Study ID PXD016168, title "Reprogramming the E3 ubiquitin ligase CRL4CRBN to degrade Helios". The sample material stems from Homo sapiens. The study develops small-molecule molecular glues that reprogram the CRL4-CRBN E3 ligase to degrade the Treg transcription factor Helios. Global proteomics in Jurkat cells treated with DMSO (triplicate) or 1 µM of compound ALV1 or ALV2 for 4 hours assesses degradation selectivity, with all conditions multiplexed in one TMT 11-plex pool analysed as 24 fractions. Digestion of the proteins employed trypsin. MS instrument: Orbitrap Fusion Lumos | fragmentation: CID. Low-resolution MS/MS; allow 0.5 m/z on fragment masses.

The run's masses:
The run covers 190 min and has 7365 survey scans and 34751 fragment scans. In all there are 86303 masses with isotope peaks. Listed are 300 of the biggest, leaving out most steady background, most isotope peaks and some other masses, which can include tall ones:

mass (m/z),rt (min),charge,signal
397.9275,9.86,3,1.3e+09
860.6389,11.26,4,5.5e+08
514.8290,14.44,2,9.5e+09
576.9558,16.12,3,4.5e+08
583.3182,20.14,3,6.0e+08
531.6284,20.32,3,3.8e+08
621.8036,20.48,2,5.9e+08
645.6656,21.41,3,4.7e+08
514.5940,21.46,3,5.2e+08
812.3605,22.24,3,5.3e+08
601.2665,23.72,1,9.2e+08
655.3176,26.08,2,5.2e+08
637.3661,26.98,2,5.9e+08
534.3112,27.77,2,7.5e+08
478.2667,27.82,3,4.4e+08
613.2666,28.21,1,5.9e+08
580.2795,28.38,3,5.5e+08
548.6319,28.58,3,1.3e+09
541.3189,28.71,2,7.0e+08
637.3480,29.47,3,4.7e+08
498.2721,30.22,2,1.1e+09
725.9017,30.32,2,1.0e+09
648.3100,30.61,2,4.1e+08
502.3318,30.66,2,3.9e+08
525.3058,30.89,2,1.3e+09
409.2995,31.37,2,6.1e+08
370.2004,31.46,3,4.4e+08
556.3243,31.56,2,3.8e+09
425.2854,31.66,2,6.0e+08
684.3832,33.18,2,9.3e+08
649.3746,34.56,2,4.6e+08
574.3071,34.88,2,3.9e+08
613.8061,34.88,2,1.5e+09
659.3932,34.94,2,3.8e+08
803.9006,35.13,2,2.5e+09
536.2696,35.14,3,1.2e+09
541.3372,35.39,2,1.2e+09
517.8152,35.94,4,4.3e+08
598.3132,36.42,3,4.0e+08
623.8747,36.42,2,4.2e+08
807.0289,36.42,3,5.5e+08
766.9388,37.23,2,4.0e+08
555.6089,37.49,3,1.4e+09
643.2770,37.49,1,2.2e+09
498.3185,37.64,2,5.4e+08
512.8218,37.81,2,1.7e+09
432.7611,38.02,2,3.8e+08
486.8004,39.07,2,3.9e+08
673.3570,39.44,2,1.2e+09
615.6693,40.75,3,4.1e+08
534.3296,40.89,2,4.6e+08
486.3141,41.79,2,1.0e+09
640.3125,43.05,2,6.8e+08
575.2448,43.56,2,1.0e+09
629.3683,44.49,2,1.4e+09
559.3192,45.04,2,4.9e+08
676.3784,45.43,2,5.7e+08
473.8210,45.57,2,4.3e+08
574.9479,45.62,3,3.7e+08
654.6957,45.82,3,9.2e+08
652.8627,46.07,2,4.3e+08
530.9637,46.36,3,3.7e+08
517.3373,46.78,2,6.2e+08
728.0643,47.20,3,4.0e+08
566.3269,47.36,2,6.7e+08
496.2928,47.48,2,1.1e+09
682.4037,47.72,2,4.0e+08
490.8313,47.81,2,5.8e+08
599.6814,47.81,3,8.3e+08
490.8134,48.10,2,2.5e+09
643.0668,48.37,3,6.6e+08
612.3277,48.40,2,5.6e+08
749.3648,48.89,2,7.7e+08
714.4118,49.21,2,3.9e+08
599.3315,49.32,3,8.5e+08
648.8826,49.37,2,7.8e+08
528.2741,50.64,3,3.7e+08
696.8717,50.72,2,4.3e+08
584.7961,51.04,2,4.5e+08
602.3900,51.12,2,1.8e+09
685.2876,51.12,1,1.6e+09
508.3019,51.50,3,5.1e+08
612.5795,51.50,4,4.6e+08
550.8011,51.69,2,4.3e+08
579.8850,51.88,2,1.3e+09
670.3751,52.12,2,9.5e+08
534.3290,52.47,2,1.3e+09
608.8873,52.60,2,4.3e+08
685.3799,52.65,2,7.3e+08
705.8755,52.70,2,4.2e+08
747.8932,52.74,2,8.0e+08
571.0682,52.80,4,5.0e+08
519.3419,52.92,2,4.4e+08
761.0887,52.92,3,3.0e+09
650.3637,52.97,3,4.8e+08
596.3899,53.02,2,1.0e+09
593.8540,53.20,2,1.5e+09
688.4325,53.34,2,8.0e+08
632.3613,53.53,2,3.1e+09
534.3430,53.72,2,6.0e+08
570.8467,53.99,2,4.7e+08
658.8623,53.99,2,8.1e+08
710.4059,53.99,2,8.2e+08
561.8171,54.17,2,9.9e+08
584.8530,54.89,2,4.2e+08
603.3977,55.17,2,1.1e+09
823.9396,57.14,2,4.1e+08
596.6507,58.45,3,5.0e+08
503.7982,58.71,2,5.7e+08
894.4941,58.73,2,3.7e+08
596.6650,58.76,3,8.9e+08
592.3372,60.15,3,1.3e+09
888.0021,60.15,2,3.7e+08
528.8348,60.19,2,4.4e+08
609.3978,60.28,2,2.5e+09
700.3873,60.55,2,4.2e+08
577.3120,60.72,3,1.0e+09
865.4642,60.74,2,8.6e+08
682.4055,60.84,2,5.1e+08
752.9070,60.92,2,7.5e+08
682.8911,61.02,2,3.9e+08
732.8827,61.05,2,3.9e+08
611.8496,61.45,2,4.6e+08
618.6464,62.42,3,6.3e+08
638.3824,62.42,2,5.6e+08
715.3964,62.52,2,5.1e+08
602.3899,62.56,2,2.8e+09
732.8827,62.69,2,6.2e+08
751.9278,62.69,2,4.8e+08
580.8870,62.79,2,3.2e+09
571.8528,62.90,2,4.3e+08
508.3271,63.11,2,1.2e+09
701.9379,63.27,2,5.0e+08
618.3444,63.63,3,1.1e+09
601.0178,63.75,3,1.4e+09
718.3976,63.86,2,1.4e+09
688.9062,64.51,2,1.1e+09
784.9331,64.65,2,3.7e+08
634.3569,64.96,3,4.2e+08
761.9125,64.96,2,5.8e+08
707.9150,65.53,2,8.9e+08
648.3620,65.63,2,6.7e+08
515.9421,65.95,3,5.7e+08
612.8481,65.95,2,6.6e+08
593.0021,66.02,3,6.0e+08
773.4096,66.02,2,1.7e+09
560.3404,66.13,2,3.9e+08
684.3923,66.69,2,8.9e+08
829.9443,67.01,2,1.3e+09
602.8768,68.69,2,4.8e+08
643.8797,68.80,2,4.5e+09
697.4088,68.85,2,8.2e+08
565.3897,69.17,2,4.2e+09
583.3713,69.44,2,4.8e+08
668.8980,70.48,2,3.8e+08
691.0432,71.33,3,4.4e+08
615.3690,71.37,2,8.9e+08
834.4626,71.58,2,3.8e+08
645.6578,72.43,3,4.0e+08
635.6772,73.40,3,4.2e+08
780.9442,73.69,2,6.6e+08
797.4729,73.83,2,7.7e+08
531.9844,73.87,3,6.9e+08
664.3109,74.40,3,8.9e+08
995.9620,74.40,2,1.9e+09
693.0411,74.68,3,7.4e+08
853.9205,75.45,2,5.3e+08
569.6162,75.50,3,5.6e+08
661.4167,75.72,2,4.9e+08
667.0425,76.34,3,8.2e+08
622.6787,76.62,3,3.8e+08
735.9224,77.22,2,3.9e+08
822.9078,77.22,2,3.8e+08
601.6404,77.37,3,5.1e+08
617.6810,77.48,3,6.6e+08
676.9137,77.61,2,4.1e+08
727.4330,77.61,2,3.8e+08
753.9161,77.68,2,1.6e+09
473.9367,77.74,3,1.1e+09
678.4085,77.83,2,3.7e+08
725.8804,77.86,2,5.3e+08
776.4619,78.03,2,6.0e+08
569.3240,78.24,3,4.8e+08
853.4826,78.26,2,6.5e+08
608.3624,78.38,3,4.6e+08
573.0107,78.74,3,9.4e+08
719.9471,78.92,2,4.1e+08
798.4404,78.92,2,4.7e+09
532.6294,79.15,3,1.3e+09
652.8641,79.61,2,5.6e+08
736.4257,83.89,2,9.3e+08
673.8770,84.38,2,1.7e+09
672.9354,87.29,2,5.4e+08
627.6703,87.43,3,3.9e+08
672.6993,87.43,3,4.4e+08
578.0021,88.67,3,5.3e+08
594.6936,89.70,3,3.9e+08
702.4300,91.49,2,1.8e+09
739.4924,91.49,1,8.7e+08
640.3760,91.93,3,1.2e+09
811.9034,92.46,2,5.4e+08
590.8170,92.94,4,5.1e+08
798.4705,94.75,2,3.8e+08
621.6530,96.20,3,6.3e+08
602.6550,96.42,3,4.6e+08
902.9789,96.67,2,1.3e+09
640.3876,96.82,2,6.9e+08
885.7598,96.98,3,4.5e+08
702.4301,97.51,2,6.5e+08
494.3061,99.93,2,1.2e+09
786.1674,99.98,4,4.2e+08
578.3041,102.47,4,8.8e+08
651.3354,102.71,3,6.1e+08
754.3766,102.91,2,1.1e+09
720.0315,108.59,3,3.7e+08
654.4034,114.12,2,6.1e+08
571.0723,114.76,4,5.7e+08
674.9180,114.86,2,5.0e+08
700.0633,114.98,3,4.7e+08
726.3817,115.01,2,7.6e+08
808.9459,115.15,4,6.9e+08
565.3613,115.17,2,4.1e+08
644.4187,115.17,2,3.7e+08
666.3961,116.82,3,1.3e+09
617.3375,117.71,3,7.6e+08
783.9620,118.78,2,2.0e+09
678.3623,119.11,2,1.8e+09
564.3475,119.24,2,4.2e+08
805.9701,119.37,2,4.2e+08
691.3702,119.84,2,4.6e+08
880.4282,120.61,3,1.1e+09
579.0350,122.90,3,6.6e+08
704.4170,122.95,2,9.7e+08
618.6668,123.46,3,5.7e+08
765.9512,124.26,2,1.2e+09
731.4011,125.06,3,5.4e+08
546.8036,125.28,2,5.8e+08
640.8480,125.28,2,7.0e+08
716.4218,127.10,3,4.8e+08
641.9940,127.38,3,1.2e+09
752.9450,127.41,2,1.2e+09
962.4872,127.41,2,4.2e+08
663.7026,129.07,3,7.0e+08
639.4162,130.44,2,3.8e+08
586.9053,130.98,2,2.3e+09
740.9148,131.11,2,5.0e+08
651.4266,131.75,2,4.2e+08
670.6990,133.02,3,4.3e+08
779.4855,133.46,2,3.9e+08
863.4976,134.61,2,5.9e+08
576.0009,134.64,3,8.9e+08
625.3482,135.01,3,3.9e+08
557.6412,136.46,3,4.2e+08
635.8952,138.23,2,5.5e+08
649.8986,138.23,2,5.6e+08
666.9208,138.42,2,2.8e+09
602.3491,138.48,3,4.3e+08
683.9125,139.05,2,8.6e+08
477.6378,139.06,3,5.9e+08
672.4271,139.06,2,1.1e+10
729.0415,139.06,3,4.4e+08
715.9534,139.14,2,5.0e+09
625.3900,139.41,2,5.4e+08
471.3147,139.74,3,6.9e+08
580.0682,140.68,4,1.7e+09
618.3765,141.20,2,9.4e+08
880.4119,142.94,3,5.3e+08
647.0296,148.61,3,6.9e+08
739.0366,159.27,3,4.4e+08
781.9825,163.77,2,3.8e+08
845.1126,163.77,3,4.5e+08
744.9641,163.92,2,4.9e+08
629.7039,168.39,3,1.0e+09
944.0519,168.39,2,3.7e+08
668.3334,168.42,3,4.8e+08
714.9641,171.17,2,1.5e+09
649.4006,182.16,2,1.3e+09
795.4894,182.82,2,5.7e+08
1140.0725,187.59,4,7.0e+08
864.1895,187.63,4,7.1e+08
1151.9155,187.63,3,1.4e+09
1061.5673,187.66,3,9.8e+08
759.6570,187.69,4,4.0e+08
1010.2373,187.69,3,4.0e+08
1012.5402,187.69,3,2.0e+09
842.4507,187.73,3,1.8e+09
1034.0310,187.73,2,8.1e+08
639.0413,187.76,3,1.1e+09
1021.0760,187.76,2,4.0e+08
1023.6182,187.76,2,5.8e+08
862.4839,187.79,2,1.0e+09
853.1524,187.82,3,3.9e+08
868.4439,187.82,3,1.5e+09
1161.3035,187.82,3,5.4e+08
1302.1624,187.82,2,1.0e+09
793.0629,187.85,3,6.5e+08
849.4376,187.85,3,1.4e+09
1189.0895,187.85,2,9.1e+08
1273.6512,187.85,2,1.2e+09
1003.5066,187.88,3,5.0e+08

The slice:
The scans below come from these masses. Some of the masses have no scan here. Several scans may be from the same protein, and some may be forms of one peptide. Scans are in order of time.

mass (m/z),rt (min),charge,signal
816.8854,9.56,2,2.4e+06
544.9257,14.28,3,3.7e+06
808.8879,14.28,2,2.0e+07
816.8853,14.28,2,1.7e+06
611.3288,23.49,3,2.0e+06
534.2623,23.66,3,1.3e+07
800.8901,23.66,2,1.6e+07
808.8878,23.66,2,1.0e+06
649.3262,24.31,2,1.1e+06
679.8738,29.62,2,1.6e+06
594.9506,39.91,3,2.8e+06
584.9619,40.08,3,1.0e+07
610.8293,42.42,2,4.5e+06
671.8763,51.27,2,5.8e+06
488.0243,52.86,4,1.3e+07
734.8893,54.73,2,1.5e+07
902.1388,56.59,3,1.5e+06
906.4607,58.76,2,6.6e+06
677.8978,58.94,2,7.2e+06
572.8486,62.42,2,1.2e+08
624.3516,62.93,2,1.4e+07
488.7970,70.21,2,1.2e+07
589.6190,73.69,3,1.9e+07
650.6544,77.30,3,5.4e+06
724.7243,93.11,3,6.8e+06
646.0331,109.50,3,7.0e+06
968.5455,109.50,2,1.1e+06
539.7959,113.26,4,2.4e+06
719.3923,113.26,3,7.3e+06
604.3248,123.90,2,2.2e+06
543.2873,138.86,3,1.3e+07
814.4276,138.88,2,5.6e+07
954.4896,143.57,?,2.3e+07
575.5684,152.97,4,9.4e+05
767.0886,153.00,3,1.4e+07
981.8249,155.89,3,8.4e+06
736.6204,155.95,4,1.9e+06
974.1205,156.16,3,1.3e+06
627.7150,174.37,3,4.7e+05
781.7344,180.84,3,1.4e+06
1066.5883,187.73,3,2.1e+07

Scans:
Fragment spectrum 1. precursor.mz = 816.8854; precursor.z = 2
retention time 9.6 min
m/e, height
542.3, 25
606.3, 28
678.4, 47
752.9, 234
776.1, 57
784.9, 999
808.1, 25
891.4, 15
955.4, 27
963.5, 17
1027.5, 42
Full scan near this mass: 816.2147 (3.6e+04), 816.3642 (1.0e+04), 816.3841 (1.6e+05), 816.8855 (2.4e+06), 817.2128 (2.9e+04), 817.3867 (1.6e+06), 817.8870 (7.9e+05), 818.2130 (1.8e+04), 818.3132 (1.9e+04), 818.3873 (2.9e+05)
ID: [TMT6plex]-M[Oxidation]NDSM[Oxidation]DTSNK[TMT6plex]
How sure: 0.60
Labelled peaks:
678.4: y4
1027.5: y7
606.3: b3
955.4: b6
808.1: prec-H2O²⁺

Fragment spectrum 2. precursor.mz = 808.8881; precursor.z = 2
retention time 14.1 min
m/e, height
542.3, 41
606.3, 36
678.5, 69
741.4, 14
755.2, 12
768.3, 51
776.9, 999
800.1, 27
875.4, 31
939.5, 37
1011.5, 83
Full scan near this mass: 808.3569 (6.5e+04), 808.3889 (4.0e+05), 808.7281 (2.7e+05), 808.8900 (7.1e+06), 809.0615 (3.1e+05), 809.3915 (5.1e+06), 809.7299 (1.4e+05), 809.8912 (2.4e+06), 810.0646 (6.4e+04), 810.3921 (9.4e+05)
ID: [TMT6plex]-M[Oxidation]NDSMDTSNK[TMT6plex]
How sure: 0.60
Labelled peaks:
678.5: y4
1011.5: y7
606.3: b3
939.5: b6
800.1: prec-H2O²⁺

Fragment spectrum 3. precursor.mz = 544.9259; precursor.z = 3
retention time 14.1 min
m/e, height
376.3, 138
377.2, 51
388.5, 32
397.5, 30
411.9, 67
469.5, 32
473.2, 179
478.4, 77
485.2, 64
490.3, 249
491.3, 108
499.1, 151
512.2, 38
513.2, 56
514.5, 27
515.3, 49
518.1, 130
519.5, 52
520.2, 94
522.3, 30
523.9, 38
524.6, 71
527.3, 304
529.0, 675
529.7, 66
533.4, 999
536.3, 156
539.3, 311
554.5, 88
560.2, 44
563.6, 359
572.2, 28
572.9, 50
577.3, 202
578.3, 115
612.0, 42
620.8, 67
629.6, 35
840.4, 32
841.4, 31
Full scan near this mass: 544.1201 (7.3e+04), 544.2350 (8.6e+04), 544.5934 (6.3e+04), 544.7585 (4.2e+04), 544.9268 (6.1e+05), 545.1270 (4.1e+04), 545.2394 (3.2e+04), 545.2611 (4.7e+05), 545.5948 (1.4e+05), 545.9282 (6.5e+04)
ID: [TMT6plex]-M[Oxidation]NDSM[Oxidation]DTSNK[TMT6plex]
How sure: 0.99
Labelled peaks:
376.3: y1
490.3: y2
577.3: y3
397.5: y5²⁺
840.4: b5
529.0: b7²⁺
473.2: b2-H2O
520.2: b7-H2O²⁺ or b7-NH3²⁺
539.3: prec-H2O³⁺
491.3: y2+i

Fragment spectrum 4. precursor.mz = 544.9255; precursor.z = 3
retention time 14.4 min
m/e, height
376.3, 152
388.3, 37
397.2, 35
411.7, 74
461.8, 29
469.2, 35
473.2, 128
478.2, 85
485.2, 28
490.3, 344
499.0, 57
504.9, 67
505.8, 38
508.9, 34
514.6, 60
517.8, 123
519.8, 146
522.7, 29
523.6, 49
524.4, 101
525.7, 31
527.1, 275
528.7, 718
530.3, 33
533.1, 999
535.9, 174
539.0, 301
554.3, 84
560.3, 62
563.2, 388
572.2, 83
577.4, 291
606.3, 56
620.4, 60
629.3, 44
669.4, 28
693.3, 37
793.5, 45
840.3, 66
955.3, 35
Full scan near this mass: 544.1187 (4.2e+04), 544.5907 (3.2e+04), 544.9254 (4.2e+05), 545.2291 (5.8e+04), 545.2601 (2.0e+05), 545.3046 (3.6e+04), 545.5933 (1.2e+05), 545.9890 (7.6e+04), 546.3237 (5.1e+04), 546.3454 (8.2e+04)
Same precursor as scan 3 and at about the same time. Recurring here: that scan's b5, b7²⁺, y1, y2, y3 and y5²⁺.
ID: [TMT6plex]-M[Oxidation]NDSM[Oxidation]DTSNK[TMT6plex]
How sure: 0.99
Labelled peaks:
376.3: y1
490.3: y2
577.4: y3
793.5: y5
397.2: y5²⁺
606.3: b3
693.3: b4
840.3: b5
955.3: b6
478.2: b6²⁺
528.7: b7²⁺
560.3: y3-NH3
473.2: b2-H2O
411.7: b5-H2O²⁺
469.2: b6-H2O²⁺
519.8: b7-H2O²⁺
572.2: b8²⁺ or y8²⁺
539.0: prec-H2O³⁺

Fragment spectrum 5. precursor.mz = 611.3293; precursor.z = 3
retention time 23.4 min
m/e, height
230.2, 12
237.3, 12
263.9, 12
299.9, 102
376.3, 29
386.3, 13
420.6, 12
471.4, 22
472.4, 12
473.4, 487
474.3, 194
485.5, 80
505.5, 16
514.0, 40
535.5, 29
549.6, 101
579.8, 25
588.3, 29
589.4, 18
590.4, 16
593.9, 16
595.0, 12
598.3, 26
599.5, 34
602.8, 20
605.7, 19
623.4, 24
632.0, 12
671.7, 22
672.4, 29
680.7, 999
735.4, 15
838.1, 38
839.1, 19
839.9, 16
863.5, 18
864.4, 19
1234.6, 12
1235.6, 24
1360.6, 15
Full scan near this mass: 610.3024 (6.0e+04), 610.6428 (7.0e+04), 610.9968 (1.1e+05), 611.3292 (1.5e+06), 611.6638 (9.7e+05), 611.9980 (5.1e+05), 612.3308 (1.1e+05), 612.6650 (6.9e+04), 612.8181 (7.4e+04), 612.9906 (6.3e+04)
ID: [TMT6plex]-RPDNQEGAFDPK[TMT6plex]
How sure: 0.99
Labelled peaks:
376.3: y1
473.4: y2
588.3: y3
735.4: y4
863.5: y6
386.3: b1
598.3: b3
299.9: b3²⁺
485.5: b6²⁺
514.0: b7²⁺
549.6: b8²⁺
680.7: b10²⁺
474.3: y2+i

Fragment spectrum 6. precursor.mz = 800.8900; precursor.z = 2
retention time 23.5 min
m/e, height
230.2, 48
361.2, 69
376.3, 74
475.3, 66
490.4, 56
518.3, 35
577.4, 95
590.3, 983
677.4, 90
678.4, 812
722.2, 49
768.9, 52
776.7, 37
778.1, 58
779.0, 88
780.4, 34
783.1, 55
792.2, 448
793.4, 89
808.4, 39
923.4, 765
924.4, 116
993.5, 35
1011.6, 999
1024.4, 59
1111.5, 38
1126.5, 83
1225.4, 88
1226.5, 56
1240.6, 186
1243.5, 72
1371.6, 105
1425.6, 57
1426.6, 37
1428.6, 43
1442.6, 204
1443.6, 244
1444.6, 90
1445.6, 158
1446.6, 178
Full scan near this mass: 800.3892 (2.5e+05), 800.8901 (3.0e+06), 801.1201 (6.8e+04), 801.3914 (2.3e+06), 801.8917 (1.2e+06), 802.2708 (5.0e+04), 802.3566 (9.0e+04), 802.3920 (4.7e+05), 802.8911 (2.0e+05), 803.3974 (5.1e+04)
Compared with scan 4, this peptide measures about 31.99 Da lighter. Shared peaks include scan 4's y1, y2, y3 and y5. Shifted by that mass: scan 4's b5 to 808.4, b6 to 923.4.
ID: [TMT6plex]-MNDSMDTSNK[TMT6plex]
How sure: 0.99
Labelled peaks:
376.3: y1
490.4: y2
577.4: y3
678.4: y4
793.4: y5
1011.6: y7
1126.5: y8
1240.6: y9
361.2: b1
475.3: b2
590.3: b3
677.4: b4
808.4: b5
923.4: b6
1024.4: b7
1111.5: b8
1225.4: b9
993.5: y7-H2O
780.4: a5
792.2: prec-H2O²⁺
1226.5: b9+i

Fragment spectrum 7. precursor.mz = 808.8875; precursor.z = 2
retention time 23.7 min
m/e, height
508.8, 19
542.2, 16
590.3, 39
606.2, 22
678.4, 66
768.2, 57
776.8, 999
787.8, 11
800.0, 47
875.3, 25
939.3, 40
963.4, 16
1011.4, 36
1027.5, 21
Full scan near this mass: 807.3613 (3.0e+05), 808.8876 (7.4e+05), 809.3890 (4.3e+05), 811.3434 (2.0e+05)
ID: [TMT6plex]-M[Oxidation]NDSMDTSNK[TMT6plex]
How sure: 0.35
Alternatives: [TMT6plex]-MNDSM[Oxidation]DTSNK[TMT6plex] (confidence 0.25)
Localization is not certain.
Labelled peaks (top candidate):
678.4: y4
1011.4: y7
606.2: b3
939.3: b6
800.0: prec-H2O²⁺

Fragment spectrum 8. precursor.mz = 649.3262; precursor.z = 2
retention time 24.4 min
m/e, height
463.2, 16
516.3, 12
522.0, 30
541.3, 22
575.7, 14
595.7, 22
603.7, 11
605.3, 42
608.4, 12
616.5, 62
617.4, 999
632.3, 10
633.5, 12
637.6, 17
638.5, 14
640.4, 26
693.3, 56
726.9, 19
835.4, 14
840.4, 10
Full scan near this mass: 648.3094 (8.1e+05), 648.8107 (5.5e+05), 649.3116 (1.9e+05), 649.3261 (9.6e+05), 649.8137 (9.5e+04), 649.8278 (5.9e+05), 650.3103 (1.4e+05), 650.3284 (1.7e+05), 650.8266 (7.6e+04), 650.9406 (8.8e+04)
ID: [TMT6plex]-LM[Oxidation]DVC[Carbamidomethyl]ATSR
How sure: 0.60
Labelled peaks:
693.3: y6
605.3: b3
640.4: prec-H2O²⁺

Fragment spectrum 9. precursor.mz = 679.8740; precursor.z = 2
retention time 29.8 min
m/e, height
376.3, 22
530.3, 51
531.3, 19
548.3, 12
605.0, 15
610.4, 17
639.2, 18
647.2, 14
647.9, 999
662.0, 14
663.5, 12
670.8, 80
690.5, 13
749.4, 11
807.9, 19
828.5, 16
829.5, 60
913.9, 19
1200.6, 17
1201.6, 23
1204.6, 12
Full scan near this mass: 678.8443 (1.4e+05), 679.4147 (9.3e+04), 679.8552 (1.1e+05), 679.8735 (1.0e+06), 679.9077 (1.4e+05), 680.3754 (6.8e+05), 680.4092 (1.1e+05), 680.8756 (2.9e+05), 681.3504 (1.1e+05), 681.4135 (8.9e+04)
ID: [TMT6plex]-YM[Oxidation]ENLSK[TMT6plex]
How sure: 0.75
Alternatives: [TMT6plex]-M[Oxidation]PTSSSFK[TMT6plex] (confidence 0.10)
Different peptides fit this precursor.
Labelled peaks (top candidate):
376.3: y1
670.8: prec-H2O²⁺

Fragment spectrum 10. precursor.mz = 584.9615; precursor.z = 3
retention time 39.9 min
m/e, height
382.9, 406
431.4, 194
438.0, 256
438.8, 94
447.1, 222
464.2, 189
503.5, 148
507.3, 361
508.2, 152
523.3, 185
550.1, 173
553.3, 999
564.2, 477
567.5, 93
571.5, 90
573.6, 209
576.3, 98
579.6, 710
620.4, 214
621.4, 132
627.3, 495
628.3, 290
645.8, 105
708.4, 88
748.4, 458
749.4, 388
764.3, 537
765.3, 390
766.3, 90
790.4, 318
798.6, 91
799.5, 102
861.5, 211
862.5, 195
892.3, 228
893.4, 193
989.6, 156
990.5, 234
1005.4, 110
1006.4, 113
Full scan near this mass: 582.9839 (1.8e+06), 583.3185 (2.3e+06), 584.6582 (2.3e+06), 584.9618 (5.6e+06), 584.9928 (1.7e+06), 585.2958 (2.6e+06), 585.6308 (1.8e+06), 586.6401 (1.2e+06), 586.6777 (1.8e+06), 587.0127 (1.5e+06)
ID: [TMT6plex]-YNLQLQHYC[Carbamidomethyl]ER
How sure: 0.99
Labelled peaks:
464.2: y3
627.3: y4
764.3: y5
382.9: y5²⁺
892.3: y6
1005.4: y7
503.5: y7²⁺
567.5: y8²⁺
507.3: b2
620.4: b3
748.4: b4
861.5: b5
431.4: b5²⁺
989.6: b6
564.2: b7²⁺
508.2: b2+i

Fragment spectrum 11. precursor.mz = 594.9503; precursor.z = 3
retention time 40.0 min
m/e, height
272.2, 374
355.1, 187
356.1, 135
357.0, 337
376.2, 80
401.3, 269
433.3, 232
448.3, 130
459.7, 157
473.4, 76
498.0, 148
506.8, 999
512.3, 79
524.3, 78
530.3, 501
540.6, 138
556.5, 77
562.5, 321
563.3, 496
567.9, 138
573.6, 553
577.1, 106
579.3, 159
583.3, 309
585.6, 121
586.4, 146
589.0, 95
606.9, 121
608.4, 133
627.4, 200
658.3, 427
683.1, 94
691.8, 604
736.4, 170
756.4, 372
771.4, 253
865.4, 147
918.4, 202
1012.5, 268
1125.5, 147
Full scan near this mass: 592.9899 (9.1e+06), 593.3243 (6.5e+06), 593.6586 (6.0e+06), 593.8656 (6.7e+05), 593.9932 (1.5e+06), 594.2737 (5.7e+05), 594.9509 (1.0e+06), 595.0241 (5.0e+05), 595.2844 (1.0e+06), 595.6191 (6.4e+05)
ID: [TMT6plex]-AFC[Carbamidomethyl]QEM[Oxidation]LQEEPR
How sure: 0.99
Labelled peaks:
272.2: y2
401.3: y3
530.3: y4
658.3: y5
771.4: y6
918.4: y7
459.7: y7²⁺
524.3: y8²⁺
448.3: b2
608.4: b3
736.4: b4
865.4: b5
433.3: b5²⁺
1012.5: b6
506.8: b6²⁺
1125.5: b7
563.3: b7²⁺
627.4: b8²⁺
691.8: b9²⁺
756.4: b10²⁺
512.3: y4-H2O
579.3: y9-H2O²⁺
498.0: b6-H2O²⁺
683.1: b9-H2O²⁺

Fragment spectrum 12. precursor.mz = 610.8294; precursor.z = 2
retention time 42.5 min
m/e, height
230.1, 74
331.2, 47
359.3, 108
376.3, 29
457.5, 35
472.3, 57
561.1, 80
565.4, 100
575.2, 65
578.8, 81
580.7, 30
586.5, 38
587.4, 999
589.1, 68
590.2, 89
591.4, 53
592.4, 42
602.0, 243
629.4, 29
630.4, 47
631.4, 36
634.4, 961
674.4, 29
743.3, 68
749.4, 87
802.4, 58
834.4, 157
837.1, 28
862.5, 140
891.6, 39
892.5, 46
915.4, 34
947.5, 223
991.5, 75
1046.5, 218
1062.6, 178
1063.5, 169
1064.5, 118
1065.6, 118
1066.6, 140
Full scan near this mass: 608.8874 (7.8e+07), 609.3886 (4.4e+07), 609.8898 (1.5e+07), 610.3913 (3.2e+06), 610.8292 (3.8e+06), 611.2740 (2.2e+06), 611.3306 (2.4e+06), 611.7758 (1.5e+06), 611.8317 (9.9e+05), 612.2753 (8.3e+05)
ID: [TMT6plex]-ELDSC[Carbamidomethyl]LVR
How sure: 0.99
Labelled peaks:
634.4: y5
749.4: y6
862.5: y7
359.3: b1
472.3: b2
587.4: b3
674.4: b4
834.4: b5
947.5: b6
1046.5: b7
331.2: a1
602.0: prec-H2O²⁺

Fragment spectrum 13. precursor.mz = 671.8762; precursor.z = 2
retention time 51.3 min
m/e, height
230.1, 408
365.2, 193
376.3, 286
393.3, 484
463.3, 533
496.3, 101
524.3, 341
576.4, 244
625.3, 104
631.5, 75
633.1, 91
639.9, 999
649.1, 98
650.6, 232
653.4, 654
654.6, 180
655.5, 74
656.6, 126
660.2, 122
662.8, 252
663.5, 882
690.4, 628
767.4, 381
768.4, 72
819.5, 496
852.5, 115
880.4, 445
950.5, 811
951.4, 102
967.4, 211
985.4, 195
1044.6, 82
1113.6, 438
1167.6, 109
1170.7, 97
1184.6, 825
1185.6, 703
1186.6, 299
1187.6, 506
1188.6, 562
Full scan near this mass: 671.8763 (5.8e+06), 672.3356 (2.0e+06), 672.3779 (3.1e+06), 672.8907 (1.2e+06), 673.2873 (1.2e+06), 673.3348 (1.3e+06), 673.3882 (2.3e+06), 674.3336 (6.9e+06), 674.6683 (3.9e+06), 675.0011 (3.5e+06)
ID: [TMT6plex]-YMENLSK[TMT6plex]
How sure: 0.99
Labelled peaks:
376.3: y1
463.3: y2
576.4: y3
690.4: y4
819.5: y5
950.5: y6
393.3: b1
524.3: b2
653.4: b3
767.4: b4
880.4: b5
967.4: b6
365.2: a1
496.3: a2
625.3: a3
662.8: prec-H2O²⁺
654.6: b3+i
768.4: b4+i
951.4: y6+i

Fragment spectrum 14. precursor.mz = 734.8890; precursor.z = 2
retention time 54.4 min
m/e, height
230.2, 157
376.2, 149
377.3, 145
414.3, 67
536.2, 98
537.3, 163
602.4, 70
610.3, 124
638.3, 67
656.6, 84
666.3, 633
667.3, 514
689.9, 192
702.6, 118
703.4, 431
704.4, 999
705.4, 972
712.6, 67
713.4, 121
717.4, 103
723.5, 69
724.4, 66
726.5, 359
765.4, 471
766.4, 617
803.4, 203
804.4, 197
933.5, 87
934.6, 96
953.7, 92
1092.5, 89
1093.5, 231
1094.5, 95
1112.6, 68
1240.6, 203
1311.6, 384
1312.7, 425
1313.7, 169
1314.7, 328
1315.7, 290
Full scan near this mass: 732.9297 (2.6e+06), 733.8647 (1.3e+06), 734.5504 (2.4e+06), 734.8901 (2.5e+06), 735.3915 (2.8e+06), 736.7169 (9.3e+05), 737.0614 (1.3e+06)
ID: [TMT6plex]-FC[Carbamidomethyl]EVPAC[Carbamidomethyl]K[TMT6plex]
How sure: 0.99
Labelled peaks:
376.2: y1
536.2: y2
704.4: y4
803.4: y5
1092.5: y7
377.3: b1
537.3: b2
666.3: b3
765.4: b4
933.5: b6
1093.5: b7
638.3: a3
1094.5: b7+i

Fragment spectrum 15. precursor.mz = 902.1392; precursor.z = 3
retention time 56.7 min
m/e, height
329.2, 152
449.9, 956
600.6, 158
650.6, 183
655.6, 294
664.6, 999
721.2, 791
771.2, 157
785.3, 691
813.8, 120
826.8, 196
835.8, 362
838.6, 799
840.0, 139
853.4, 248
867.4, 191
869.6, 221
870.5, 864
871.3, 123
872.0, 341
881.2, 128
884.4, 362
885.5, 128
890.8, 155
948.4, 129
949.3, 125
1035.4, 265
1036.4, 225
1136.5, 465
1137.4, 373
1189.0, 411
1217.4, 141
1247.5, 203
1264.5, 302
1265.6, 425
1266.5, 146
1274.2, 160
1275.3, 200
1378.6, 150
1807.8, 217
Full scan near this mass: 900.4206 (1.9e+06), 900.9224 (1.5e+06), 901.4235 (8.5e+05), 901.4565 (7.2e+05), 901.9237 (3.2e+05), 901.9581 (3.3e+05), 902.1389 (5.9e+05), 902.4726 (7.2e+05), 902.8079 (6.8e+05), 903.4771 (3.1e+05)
ID: [TMT6plex]-VK[TMT6plex]PDLTSQIQTSC[Carbamidomethyl]ENSEGPR
How sure: 0.99
Labelled peaks:
948.4: y8
1035.4: y9
1136.5: y10
1264.5: y11
449.9: b4²⁺
600.6: b7²⁺
664.6: b8²⁺
721.2: b9²⁺
785.3: b10²⁺
835.8: b11²⁺
1217.4: b18²⁺
1265.6: b19²⁺
771.2: y7-NH3
1247.5: y11-NH3
838.6: y15-H2O²⁺
655.6: b8-H2O²⁺
329.2: y3 or b1
1189.0: y19²⁺ or b17²⁺
1137.4: y10+i

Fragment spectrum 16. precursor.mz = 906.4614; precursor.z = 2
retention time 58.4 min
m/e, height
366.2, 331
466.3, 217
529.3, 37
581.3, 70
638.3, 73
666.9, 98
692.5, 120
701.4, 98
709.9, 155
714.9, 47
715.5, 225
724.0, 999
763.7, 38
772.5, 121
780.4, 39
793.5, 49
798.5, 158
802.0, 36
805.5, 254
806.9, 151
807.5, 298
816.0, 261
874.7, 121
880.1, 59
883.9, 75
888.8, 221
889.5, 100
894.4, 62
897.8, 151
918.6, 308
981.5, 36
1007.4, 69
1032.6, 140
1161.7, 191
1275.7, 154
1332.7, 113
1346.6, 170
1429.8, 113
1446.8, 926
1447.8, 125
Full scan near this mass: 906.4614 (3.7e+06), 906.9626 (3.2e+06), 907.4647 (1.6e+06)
ID: [TMT6plex]-VHPEIINENGNPSY
How sure: 0.99
Labelled peaks:
366.2: y3
780.4: y7
894.4: y8
1007.4: y9
1346.6: y12
466.3: b2
692.5: b4
805.5: b5
918.6: b6
1032.6: b7
1161.7: b8
581.3: b8²⁺
1275.7: b9
638.3: b9²⁺
1332.7: b10
666.9: b10²⁺
1446.8: b11
724.0: b11²⁺
772.5: b12²⁺
816.0: b13²⁺
1429.8: b11-NH3
897.8: prec-H2O²⁺
1447.8: b11+i

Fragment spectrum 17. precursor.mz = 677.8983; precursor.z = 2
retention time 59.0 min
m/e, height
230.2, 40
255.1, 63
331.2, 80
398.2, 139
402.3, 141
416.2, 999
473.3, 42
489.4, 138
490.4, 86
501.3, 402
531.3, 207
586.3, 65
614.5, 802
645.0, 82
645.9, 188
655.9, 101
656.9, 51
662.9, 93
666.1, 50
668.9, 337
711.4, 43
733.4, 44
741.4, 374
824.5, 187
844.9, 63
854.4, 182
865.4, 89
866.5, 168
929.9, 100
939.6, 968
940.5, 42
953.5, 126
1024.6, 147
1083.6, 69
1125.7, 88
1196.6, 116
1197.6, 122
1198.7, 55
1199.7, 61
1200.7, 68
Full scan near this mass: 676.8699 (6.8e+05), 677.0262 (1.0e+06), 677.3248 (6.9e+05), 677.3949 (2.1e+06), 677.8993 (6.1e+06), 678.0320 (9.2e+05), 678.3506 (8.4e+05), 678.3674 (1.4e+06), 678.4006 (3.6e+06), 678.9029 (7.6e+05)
ID: [TMT6plex]-TAVIPIN[Deamidated]GSPR
How sure: 0.99
Labelled peaks:
416.2: y4
531.3: y5
741.4: y7
854.4: y8
953.5: y9
1024.6: y10
331.2: b1
402.3: b2
501.3: b3
614.5: b4
711.4: b5
824.5: b6
939.6: b7
1083.6: b9
255.1: y2-NH3
398.2: y4-H2O
473.3: a3
586.3: a4
668.9: prec-H2O²⁺
940.5: b7+i

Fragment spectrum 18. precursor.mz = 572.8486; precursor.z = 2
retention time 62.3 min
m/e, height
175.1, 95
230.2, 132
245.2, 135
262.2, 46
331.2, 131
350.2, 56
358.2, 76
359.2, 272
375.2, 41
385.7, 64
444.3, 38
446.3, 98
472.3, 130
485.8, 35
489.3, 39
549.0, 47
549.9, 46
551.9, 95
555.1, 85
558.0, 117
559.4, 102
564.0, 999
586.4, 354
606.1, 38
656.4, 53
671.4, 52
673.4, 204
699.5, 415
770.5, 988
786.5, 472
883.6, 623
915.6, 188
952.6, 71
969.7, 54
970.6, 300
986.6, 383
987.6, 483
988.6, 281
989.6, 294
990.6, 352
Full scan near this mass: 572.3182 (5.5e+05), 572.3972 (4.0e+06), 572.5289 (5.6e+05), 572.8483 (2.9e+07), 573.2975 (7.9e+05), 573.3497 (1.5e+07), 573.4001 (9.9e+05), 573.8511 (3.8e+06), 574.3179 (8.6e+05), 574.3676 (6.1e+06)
ID: [TMT6plex]-ELNLAISR
How sure: 0.99
Labelled peaks:
175.1: y1
262.2: y2
375.2: y3
446.3: y4
559.4: y5
673.4: y6
786.5: y7
359.2: b1
472.3: b2
586.4: b3
699.5: b4
770.5: b5
883.6: b6
970.6: b7
245.2: y2-NH3
358.2: y3-NH3
656.4: y6-NH3
952.6: b7-H2O
331.2: a1
444.3: a2
671.4: a4
564.0: prec-H2O²⁺

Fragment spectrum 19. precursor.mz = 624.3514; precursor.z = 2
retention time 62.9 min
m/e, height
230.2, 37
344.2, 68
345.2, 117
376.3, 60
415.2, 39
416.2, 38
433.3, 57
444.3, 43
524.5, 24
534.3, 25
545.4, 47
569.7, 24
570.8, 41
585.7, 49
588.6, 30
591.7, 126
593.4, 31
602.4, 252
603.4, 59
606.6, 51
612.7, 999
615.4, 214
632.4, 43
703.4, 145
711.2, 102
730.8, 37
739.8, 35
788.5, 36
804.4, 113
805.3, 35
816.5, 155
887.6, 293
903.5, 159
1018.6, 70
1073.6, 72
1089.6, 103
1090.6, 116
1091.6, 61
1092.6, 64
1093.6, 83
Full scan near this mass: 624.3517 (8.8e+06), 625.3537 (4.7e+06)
ID: [TMT6plex]-DVTTGIAWR
How sure: 0.99
Labelled peaks:
602.4: y5
804.4: y7
903.5: y8
345.2: b1
444.3: b2
816.5: b6
887.6: b7
1073.6: b8
344.2: y2-NH3
415.2: y3-NH3
788.5: a6
703.4: y6 or b5
615.4: prec-H2O²⁺
603.4: y5+i
805.3: y7+i

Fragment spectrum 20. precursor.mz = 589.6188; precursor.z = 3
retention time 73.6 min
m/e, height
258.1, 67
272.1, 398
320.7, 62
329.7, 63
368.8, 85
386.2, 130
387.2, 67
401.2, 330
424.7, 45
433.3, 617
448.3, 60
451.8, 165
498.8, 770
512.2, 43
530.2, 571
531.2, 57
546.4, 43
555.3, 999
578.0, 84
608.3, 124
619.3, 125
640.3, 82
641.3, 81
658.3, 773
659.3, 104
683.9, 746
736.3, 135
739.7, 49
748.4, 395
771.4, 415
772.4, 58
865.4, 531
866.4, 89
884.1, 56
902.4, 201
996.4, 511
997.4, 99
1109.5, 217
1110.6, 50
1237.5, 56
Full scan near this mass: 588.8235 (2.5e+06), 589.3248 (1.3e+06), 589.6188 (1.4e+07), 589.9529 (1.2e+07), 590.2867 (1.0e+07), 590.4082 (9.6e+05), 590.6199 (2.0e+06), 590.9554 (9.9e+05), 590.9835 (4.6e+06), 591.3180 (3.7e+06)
Compared with scan 11, this peptide measures about 15.99 Da lighter. The peaks in common include scan 11's b4, b5, b5²⁺, y2, y3, y4, y5 and y6. Moved by the same mass, divided by the ion's charge: scan 11's b6 to 996.4, b6²⁺ to 498.8, b7 to 1109.5, b7²⁺ to 555.3, b8²⁺ to 619.3.
ID: [TMT6plex]-AFC[Carbamidomethyl]QEMLQEEPR
How sure: 0.99
Labelled peaks:
272.1: y2
401.2: y3
530.2: y4
658.3: y5
329.7: y5²⁺
771.4: y6
386.2: y6²⁺
902.4: y7
451.8: y7²⁺
448.3: b2
608.3: b3
736.3: b4
368.8: b4²⁺
865.4: b5
433.3: b5²⁺
996.4: b6
498.8: b6²⁺
1109.5: b7
555.3: b7²⁺
1237.5: b8
619.3: b8²⁺
683.9: b9²⁺
748.4: b10²⁺
512.2: y4-H2O
640.3: y5-H2O
546.4: b7-H2O²⁺
531.2: y4+i
659.3: y5+i
772.4: y6+i
866.4: b5+i
997.4: b6+i
1110.6: b7+i

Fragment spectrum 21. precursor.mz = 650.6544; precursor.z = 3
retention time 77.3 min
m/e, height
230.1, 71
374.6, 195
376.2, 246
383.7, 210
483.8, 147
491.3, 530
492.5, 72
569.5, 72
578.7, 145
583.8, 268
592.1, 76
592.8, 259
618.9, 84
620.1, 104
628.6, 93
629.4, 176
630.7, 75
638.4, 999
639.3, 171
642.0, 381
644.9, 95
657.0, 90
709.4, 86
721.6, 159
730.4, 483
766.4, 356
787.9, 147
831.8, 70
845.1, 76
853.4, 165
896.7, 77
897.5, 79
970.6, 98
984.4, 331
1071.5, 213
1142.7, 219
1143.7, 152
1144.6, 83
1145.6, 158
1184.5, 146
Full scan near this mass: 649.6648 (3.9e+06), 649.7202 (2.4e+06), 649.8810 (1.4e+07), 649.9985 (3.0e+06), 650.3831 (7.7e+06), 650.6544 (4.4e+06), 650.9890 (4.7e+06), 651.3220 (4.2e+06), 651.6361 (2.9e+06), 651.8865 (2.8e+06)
ID: DEMETHLQSLQFDK[TMT6plex]
How sure: 0.99
Labelled peaks:
376.2: y1
491.3: y2
638.4: y3
766.4: y4
383.7: y4²⁺
853.4: y12²⁺
569.5: y12³⁺
984.4: b8
1071.5: b9
1184.5: b10
592.8: b10²⁺
657.0: b11²⁺
730.4: b12²⁺
583.8: b10-H2O²⁺
721.6: b12-H2O²⁺
483.8: b8-H2O²⁺ or y6²⁺
787.9: y11²⁺ or b13²⁺
644.9: prec-H2O³⁺
492.5: y2+i
639.3: y3+i

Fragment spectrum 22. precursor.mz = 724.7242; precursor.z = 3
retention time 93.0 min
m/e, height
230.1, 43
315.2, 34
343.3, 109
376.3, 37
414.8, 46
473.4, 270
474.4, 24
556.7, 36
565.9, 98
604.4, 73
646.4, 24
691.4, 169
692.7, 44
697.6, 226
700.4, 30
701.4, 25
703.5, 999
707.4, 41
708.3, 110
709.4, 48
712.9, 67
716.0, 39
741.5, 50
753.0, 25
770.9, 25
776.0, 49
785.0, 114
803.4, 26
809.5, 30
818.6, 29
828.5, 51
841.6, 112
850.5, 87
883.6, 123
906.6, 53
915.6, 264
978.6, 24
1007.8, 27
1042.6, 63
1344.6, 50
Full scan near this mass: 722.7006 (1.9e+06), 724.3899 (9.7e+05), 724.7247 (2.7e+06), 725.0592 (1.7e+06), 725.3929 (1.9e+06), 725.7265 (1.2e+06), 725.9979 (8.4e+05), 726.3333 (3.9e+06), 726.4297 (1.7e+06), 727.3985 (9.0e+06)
ID: [TMT6plex]-IPLM[Oxidation]LNDSGSAHSMPK[TMT6plex]
How sure: 0.99
Labelled peaks:
376.3: y1
473.4: y2
604.4: y3
691.4: y4
828.5: y5
414.8: y5²⁺
565.9: y9²⁺
915.6: y15²⁺
343.3: b1
700.4: b4
1042.6: b7
1344.6: b11
741.5: b12²⁺
785.0: b13²⁺
850.5: b14²⁺
906.6: y15-H2O²⁺
776.0: b13-H2O²⁺
841.6: b14-H2O²⁺
315.2: a1
474.4: y2+i

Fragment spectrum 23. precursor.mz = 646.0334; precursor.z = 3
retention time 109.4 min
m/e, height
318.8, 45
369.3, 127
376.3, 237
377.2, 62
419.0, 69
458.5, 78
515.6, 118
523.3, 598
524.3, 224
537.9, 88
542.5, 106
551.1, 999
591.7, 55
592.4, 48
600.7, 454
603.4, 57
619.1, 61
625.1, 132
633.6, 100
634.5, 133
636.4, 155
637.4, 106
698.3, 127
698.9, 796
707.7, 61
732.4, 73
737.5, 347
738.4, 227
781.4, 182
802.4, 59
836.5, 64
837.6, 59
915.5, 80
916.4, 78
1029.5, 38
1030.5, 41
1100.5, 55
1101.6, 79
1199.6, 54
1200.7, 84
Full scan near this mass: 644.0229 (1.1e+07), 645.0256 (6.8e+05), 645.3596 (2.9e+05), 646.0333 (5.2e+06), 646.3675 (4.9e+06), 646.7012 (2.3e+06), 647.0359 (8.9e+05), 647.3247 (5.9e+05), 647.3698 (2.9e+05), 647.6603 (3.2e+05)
ID: [TMT6plex]-ELSENINAVTLM[Oxidation]K[TMT6plex]
How sure: 0.99
Labelled peaks:
376.3: y1
523.3: y2
636.4: y3
318.8: y3²⁺
737.5: y4
369.3: y4²⁺
836.5: y5
419.0: y5²⁺
625.1: y9²⁺
802.4: b5
915.5: b6
458.5: b6²⁺
1029.5: b7
515.6: b7²⁺
1100.5: b8
551.1: b8²⁺
1199.6: b9
600.7: b9²⁺
707.7: b11²⁺
377.2: y1+i
524.3: y2+i

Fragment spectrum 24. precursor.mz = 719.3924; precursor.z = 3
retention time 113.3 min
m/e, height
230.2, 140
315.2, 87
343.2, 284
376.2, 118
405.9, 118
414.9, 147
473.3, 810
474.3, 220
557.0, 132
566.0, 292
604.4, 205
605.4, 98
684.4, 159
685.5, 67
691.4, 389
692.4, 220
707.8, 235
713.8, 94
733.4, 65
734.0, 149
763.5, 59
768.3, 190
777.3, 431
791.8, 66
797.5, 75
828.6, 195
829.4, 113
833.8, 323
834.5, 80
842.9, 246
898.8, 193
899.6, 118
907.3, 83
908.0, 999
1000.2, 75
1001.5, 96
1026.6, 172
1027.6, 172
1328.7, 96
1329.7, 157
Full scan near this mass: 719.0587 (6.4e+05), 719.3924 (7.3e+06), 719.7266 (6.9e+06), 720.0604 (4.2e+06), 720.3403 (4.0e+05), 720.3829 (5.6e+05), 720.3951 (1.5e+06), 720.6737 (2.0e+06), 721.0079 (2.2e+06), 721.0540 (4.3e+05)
Against scan 22, the neutral mass is about 16.00 Da lighter. Recurring here: that scan's b1, y1, y2, y3, y4, y5, y5²⁺ and y9²⁺. Shifted by that mass, divided by the ion's charge: scan 22's b4 to 684.4, b7 to 1026.6, b11 to 1328.7, b12²⁺ to 733.4, b13²⁺ to 777.3.
ID: [TMT6plex]-IPLMLNDSGSAHSMPK[TMT6plex]
How sure: 0.99
Labelled peaks:
376.2: y1
473.3: y2
604.4: y3
691.4: y4
828.6: y5
414.9: y5²⁺
899.6: y6
566.0: y9²⁺
907.3: y15²⁺
343.2: b1
684.4: b4
797.5: b5
1026.6: b7
1328.7: b11
733.4: b12²⁺
777.3: b13²⁺
315.2: a1
474.3: y2+i
605.4: y3+i
685.5: b4+i
692.4: y4+i
829.4: y5+i

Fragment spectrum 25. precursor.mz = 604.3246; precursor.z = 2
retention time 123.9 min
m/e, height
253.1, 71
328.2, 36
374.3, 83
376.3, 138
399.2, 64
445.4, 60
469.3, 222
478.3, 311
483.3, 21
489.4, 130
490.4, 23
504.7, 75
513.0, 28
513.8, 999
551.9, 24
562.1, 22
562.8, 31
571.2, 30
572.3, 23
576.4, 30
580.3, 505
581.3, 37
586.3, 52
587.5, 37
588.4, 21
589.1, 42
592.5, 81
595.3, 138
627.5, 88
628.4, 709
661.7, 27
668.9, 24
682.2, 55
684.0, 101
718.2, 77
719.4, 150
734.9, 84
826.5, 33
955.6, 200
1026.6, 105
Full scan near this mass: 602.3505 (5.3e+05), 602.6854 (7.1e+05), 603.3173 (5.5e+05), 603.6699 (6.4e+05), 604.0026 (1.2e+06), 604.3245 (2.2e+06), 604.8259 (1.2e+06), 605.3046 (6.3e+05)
ID: [TMT6plex]-DLGLPTEAY
How sure: 0.99
Labelled peaks:
253.1: y2
483.3: y4
580.3: y5
628.4: b4
826.5: b6
955.6: b7
1026.6: b8
595.3: prec-H2O²⁺
581.3: y5+i

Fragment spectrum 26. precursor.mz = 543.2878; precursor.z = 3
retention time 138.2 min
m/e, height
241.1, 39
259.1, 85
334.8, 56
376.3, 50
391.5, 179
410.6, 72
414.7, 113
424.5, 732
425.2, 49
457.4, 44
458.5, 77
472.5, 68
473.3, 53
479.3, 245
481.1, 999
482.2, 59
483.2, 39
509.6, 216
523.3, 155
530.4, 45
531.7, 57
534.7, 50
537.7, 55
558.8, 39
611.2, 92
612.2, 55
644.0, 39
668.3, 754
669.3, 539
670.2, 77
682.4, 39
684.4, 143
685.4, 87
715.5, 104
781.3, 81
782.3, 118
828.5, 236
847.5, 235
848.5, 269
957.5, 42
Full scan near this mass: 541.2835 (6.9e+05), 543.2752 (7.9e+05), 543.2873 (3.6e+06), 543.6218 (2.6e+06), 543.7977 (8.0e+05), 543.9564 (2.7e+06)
ID: [TMT6plex]-QVLNYLGEC[Carbamidomethyl]FR
How sure: 0.99
Labelled peaks:
611.2: y4
668.3: y5
334.8: y5²⁺
781.3: y6
391.5: y6²⁺
457.4: b2
684.4: b4
847.5: b5
424.5: b5²⁺
481.1: b6²⁺
509.6: b7²⁺

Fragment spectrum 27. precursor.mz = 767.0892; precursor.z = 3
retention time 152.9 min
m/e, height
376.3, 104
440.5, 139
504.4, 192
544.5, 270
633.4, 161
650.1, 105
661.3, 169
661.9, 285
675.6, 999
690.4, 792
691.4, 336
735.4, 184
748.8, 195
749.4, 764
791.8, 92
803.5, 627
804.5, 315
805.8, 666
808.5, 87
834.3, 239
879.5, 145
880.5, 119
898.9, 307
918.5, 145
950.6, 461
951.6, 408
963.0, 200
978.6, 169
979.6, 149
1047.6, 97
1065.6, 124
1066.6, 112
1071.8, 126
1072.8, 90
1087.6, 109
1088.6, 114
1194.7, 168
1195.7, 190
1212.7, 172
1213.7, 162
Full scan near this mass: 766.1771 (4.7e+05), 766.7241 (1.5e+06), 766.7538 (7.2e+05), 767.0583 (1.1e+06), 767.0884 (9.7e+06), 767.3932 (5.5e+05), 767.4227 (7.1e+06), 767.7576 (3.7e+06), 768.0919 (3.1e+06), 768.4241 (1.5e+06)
ID: [TMT6plex]-SYTLNAVSFHFLGEQK[TMT6plex]
How sure: 0.99
Labelled peaks:
376.3: y1
504.4: y2
633.4: y3
690.4: y4
803.5: y5
950.6: y6
1087.6: y7
544.5: y7²⁺
661.3: y9²⁺
808.5: b5
879.5: b6
978.6: b7
1065.6: b8
1212.7: b9
675.6: b10²⁺
748.8: b11²⁺
805.8: b12²⁺
834.3: b13²⁺
898.9: b14²⁺
963.0: b15²⁺
1047.6: b8-H2O
1194.7: b9-H2O
1195.7: b9-NH3
691.4: y4+i
804.5: y5+i
1213.7: b9+i

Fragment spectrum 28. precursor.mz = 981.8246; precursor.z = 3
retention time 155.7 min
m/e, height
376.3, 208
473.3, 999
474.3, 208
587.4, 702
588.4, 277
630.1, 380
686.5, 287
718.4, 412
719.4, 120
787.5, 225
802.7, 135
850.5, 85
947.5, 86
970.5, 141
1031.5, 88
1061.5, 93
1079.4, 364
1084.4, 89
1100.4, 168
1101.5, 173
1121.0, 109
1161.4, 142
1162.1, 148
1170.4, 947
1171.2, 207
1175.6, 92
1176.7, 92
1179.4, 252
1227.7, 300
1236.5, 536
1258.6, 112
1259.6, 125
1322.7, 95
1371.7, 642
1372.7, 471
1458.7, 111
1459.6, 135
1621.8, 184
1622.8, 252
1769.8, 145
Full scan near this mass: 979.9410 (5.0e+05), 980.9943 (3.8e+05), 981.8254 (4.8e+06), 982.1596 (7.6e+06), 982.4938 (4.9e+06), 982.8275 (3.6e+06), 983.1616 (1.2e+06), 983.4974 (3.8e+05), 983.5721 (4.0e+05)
ID: [TMT6plex]-SASDQPSENLISYFNNC[Carbamidomethyl]TVNPK[TMT6plex]
How sure: 0.99
Labelled peaks:
376.3: y1
473.3: y2
587.4: y3
787.5: y5
947.5: y6
1061.5: y7
1175.6: y8
1322.7: y9
718.4: b5
1031.5: b8
1258.6: b10
630.1: b10²⁺
1371.7: b11
1458.7: b12
1621.8: b13
1079.4: b17²⁺
1179.4: b19²⁺
1236.5: b20²⁺
802.7: b13-H2O²⁺
686.5: y4 or b11²⁺
474.3: y2+i
588.4: y3+i
719.4: b5+i
1372.7: b11+i

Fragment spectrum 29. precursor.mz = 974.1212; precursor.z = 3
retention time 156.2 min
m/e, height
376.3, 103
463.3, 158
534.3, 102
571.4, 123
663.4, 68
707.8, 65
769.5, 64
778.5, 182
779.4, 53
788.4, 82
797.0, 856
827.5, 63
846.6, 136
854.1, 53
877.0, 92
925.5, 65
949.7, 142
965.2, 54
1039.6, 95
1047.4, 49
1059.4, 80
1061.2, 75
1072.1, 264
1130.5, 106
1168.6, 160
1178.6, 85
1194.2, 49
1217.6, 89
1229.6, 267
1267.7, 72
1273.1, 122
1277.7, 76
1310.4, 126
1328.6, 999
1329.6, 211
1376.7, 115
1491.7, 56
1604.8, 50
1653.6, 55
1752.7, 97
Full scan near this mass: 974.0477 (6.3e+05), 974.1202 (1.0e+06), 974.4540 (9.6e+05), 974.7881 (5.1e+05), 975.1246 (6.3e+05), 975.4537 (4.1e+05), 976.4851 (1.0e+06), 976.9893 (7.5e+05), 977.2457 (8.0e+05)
ID: APLATGEDDDDEVPDLVENFDEASK[TMT6plex]
How sure: 0.99
Labelled peaks:
376.3: y1
463.3: y2
534.3: y3
663.4: y4
778.5: y5
925.5: y6
1039.6: y7
1168.6: y8
1267.7: y9
797.0: y12²⁺
846.6: y13²⁺
1376.7: y23²⁺
1328.6: b13
1653.6: b16
827.5: b16²⁺
1752.7: b17
877.0: b17²⁺
1072.1: b20²⁺
1194.2: b22²⁺
1273.1: b24²⁺
1229.6: b23²⁺ or b12
779.4: y5+i
1329.6: b13+i

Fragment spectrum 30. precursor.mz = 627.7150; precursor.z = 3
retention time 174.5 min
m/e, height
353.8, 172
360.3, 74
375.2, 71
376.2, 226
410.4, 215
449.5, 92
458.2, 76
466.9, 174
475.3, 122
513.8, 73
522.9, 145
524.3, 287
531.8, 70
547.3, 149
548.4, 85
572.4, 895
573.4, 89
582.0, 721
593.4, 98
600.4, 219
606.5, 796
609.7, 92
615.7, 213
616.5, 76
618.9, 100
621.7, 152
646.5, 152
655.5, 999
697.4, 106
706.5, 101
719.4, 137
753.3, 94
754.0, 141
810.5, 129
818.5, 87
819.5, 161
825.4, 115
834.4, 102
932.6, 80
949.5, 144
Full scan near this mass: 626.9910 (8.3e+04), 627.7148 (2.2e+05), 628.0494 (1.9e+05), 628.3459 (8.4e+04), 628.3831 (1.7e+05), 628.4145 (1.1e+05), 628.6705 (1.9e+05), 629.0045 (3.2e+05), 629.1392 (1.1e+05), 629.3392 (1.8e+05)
ID: [TMT6plex]-LLHLLLDDM[Oxidation]PVK[TMT6plex]
How sure: 0.99
Labelled peaks:
376.2: y1
475.3: y2
572.4: y3
719.4: y4
360.3: y4²⁺
834.4: y5
949.5: y6
531.8: y7²⁺
513.8: y11³⁺
593.4: b3
706.5: b4
353.8: b4²⁺
819.5: b5
410.4: b5²⁺
932.6: b6
524.3: b7²⁺
582.0: b8²⁺
655.5: b9²⁺
753.3: b11²⁺
522.9: y7-H2O²⁺
646.5: b9-H2O²⁺
621.7: prec-H2O³⁺
573.4: y3+i

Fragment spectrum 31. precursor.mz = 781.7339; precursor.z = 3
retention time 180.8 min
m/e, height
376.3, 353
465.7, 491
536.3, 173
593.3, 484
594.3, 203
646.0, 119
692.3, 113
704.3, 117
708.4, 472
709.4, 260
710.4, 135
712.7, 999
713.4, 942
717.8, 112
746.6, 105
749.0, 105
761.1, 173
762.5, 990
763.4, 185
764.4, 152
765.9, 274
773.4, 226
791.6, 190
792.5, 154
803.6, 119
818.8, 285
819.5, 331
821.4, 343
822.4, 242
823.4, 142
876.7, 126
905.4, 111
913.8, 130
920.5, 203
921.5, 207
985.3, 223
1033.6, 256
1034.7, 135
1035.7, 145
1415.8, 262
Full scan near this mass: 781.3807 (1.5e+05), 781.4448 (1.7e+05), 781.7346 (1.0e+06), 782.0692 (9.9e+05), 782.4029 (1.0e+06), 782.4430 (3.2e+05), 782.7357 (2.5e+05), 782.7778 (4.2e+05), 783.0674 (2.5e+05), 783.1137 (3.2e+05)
ID: [TMT6plex]-MVTMVEIDQM[Oxidation]VIDGC[Carbamidomethyl]K[TMT6plex]
How sure: 0.90
Alternatives: [TMT6plex]-MVTM[Oxidation]VEIDQMVIDGC[Carbamidomethyl]K[TMT6plex] (confidence 0.05)
Localization is not certain.
Labelled peaks (top candidate):
376.3: y1
536.3: y2
593.3: y3
708.4: y4
821.4: y5
692.3: b4
1033.6: b7
818.8: b12²⁺
773.4: b5-H2O
712.7: y10²⁺ or b10²⁺
920.5: y6 or b6
594.3: y3+i
709.4: y4+i
1034.7: b7+i

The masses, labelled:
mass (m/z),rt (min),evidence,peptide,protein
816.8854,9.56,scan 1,[TMT6plex]-M[Oxidation]NDSM[Oxidation]DTSNK[TMT6plex] (uncertain),"RB1, if the peptide is right"
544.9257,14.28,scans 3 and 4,[TMT6plex]-M[Oxidation]NDSM[Oxidation]DTSNK[TMT6plex],RB1
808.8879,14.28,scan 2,[TMT6plex]-M[Oxidation]NDSMDTSNK[TMT6plex] (uncertain),"RB1, if the peptide is right"
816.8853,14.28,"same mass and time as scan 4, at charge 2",[TMT6plex]-M[Oxidation]NDSM[Oxidation]DTSNK[TMT6plex],RB1
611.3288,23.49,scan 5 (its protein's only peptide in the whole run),[TMT6plex]-RPDNQEGAFDPK[TMT6plex],RNF145 (rests on one peptide)
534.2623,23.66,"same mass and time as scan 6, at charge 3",[TMT6plex]-MNDSMDTSNK[TMT6plex],RB1
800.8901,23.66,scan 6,[TMT6plex]-MNDSMDTSNK[TMT6plex],RB1
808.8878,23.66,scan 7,[TMT6plex]-M[Oxidation]NDSMDTSNK[TMT6plex] (only a guess),"RB1, if the peptide is right"
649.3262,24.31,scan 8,[TMT6plex]-LM[Oxidation]DVC[Carbamidomethyl]ATSR (uncertain),"CDK4, if the peptide is right"
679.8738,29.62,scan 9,[TMT6plex]-YM[Oxidation]ENLSK[TMT6plex] (uncertain),"MTRF1, if the peptide is right"
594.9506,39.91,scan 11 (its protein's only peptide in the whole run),[TMT6plex]-AFC[Carbamidomethyl]QEM[Oxidation]LQEEPR,RDH14 (rests on one peptide)
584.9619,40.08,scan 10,[TMT6plex]-YNLQLQHYC[Carbamidomethyl]ER,CSPP1
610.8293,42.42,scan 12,[TMT6plex]-ELDSC[Carbamidomethyl]LVR,GOLGA4
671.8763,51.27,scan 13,[TMT6plex]-YMENLSK[TMT6plex],MTRF1
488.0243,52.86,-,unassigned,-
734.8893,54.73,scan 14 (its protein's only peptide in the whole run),[TMT6plex]-FC[Carbamidomethyl]EVPAC[Carbamidomethyl]K[TMT6plex],ORC1 (rests on one peptide)
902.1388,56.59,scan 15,[TMT6plex]-VK[TMT6plex]PDLTSQIQTSC[Carbamidomethyl]ENSEGPR,CSPP1
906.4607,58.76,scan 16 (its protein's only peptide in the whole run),[TMT6plex]-VHPEIINENGNPSY,TXNDC12 (rests on one peptide)
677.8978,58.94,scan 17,[TMT6plex]-TAVIPIN[Deamidated]GSPR,RB1
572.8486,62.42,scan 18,[TMT6plex]-ELNLAISR,POLD1
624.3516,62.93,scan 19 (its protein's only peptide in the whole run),[TMT6plex]-DVTTGIAWR,WDR24 (rests on one peptide)
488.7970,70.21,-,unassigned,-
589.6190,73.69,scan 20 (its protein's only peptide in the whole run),[TMT6plex]-AFC[Carbamidomethyl]QEMLQEEPR,RDH14 (rests on one peptide)
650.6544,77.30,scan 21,DEMETHLQSLQFDK[TMT6plex],GOLGA3
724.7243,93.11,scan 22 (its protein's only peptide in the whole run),[TMT6plex]-IPLM[Oxidation]LNDSGSAHSMPK[TMT6plex],HSF1 (rests on one peptide)
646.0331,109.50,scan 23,[TMT6plex]-ELSENINAVTLM[Oxidation]K[TMT6plex],GOLGA4
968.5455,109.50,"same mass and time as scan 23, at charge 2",[TMT6plex]-ELSENINAVTLM[Oxidation]K[TMT6plex],GOLGA4
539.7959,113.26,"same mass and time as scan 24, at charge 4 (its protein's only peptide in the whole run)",[TMT6plex]-IPLMLNDSGSAHSMPK[TMT6plex],HSF1 (rests on one peptide)
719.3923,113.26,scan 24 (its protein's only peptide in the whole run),[TMT6plex]-IPLMLNDSGSAHSMPK[TMT6plex],HSF1 (rests on one peptide)
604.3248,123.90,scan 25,[TMT6plex]-DLGLPTEAY,PSMD7
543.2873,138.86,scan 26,[TMT6plex]-QVLNYLGEC[Carbamidomethyl]FR,POLR1B
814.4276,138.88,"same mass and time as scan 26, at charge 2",[TMT6plex]-QVLNYLGEC[Carbamidomethyl]FR,POLR1B
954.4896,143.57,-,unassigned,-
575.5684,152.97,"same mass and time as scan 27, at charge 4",[TMT6plex]-SYTLNAVSFHFLGEQK[TMT6plex],POLD1
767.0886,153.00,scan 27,[TMT6plex]-SYTLNAVSFHFLGEQK[TMT6plex],POLD1
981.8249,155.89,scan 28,[TMT6plex]-SASDQPSENLISYFNNC[Carbamidomethyl]TVNPK[TMT6plex],RB1
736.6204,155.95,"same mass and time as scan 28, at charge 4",[TMT6plex]-SASDQPSENLISYFNNC[Carbamidomethyl]TVNPK[TMT6plex],RB1
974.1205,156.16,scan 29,APLATGEDDDDEVPDLVENFDEASK[TMT6plex],BTF3
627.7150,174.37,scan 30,[TMT6plex]-LLHLLLDDM[Oxidation]PVK[TMT6plex],NUP205
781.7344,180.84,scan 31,[TMT6plex]-MVTMVEIDQM[Oxidation]VIDGC[Carbamidomethyl]K[TMT6plex] (site uncertain),SMS
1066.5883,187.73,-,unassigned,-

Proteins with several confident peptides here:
- Scans 3, 4, 6, 17 and 28: 3 peptides of Retinoblastoma-associated protein (RB1, P06400). These scans cover residues 241-251, 391-412 and 916-925 of its 928 residues. Scans 1, 2 and 7 may belong here too.
- Scans 10 and 15: 2 peptides of Centrosome and spindle pole-associated protein 1 (CSPP1, Q1MSJ5). These scans cover residues 218-237 and 857-867 of its 1256 residues.
- Scans 12 and 23: 2 peptides of Golgin subfamily A member 4 (GOLGA4, Q13439). These scans cover residues 1347-1359 and 1858-1865 of its 2230 residues.
- Scans 18 and 27: 2 peptides of DNA polymerase delta catalytic subunit (POLD1, P28340). These scans cover residues 167-174 and 471-486 of its 1107 residues.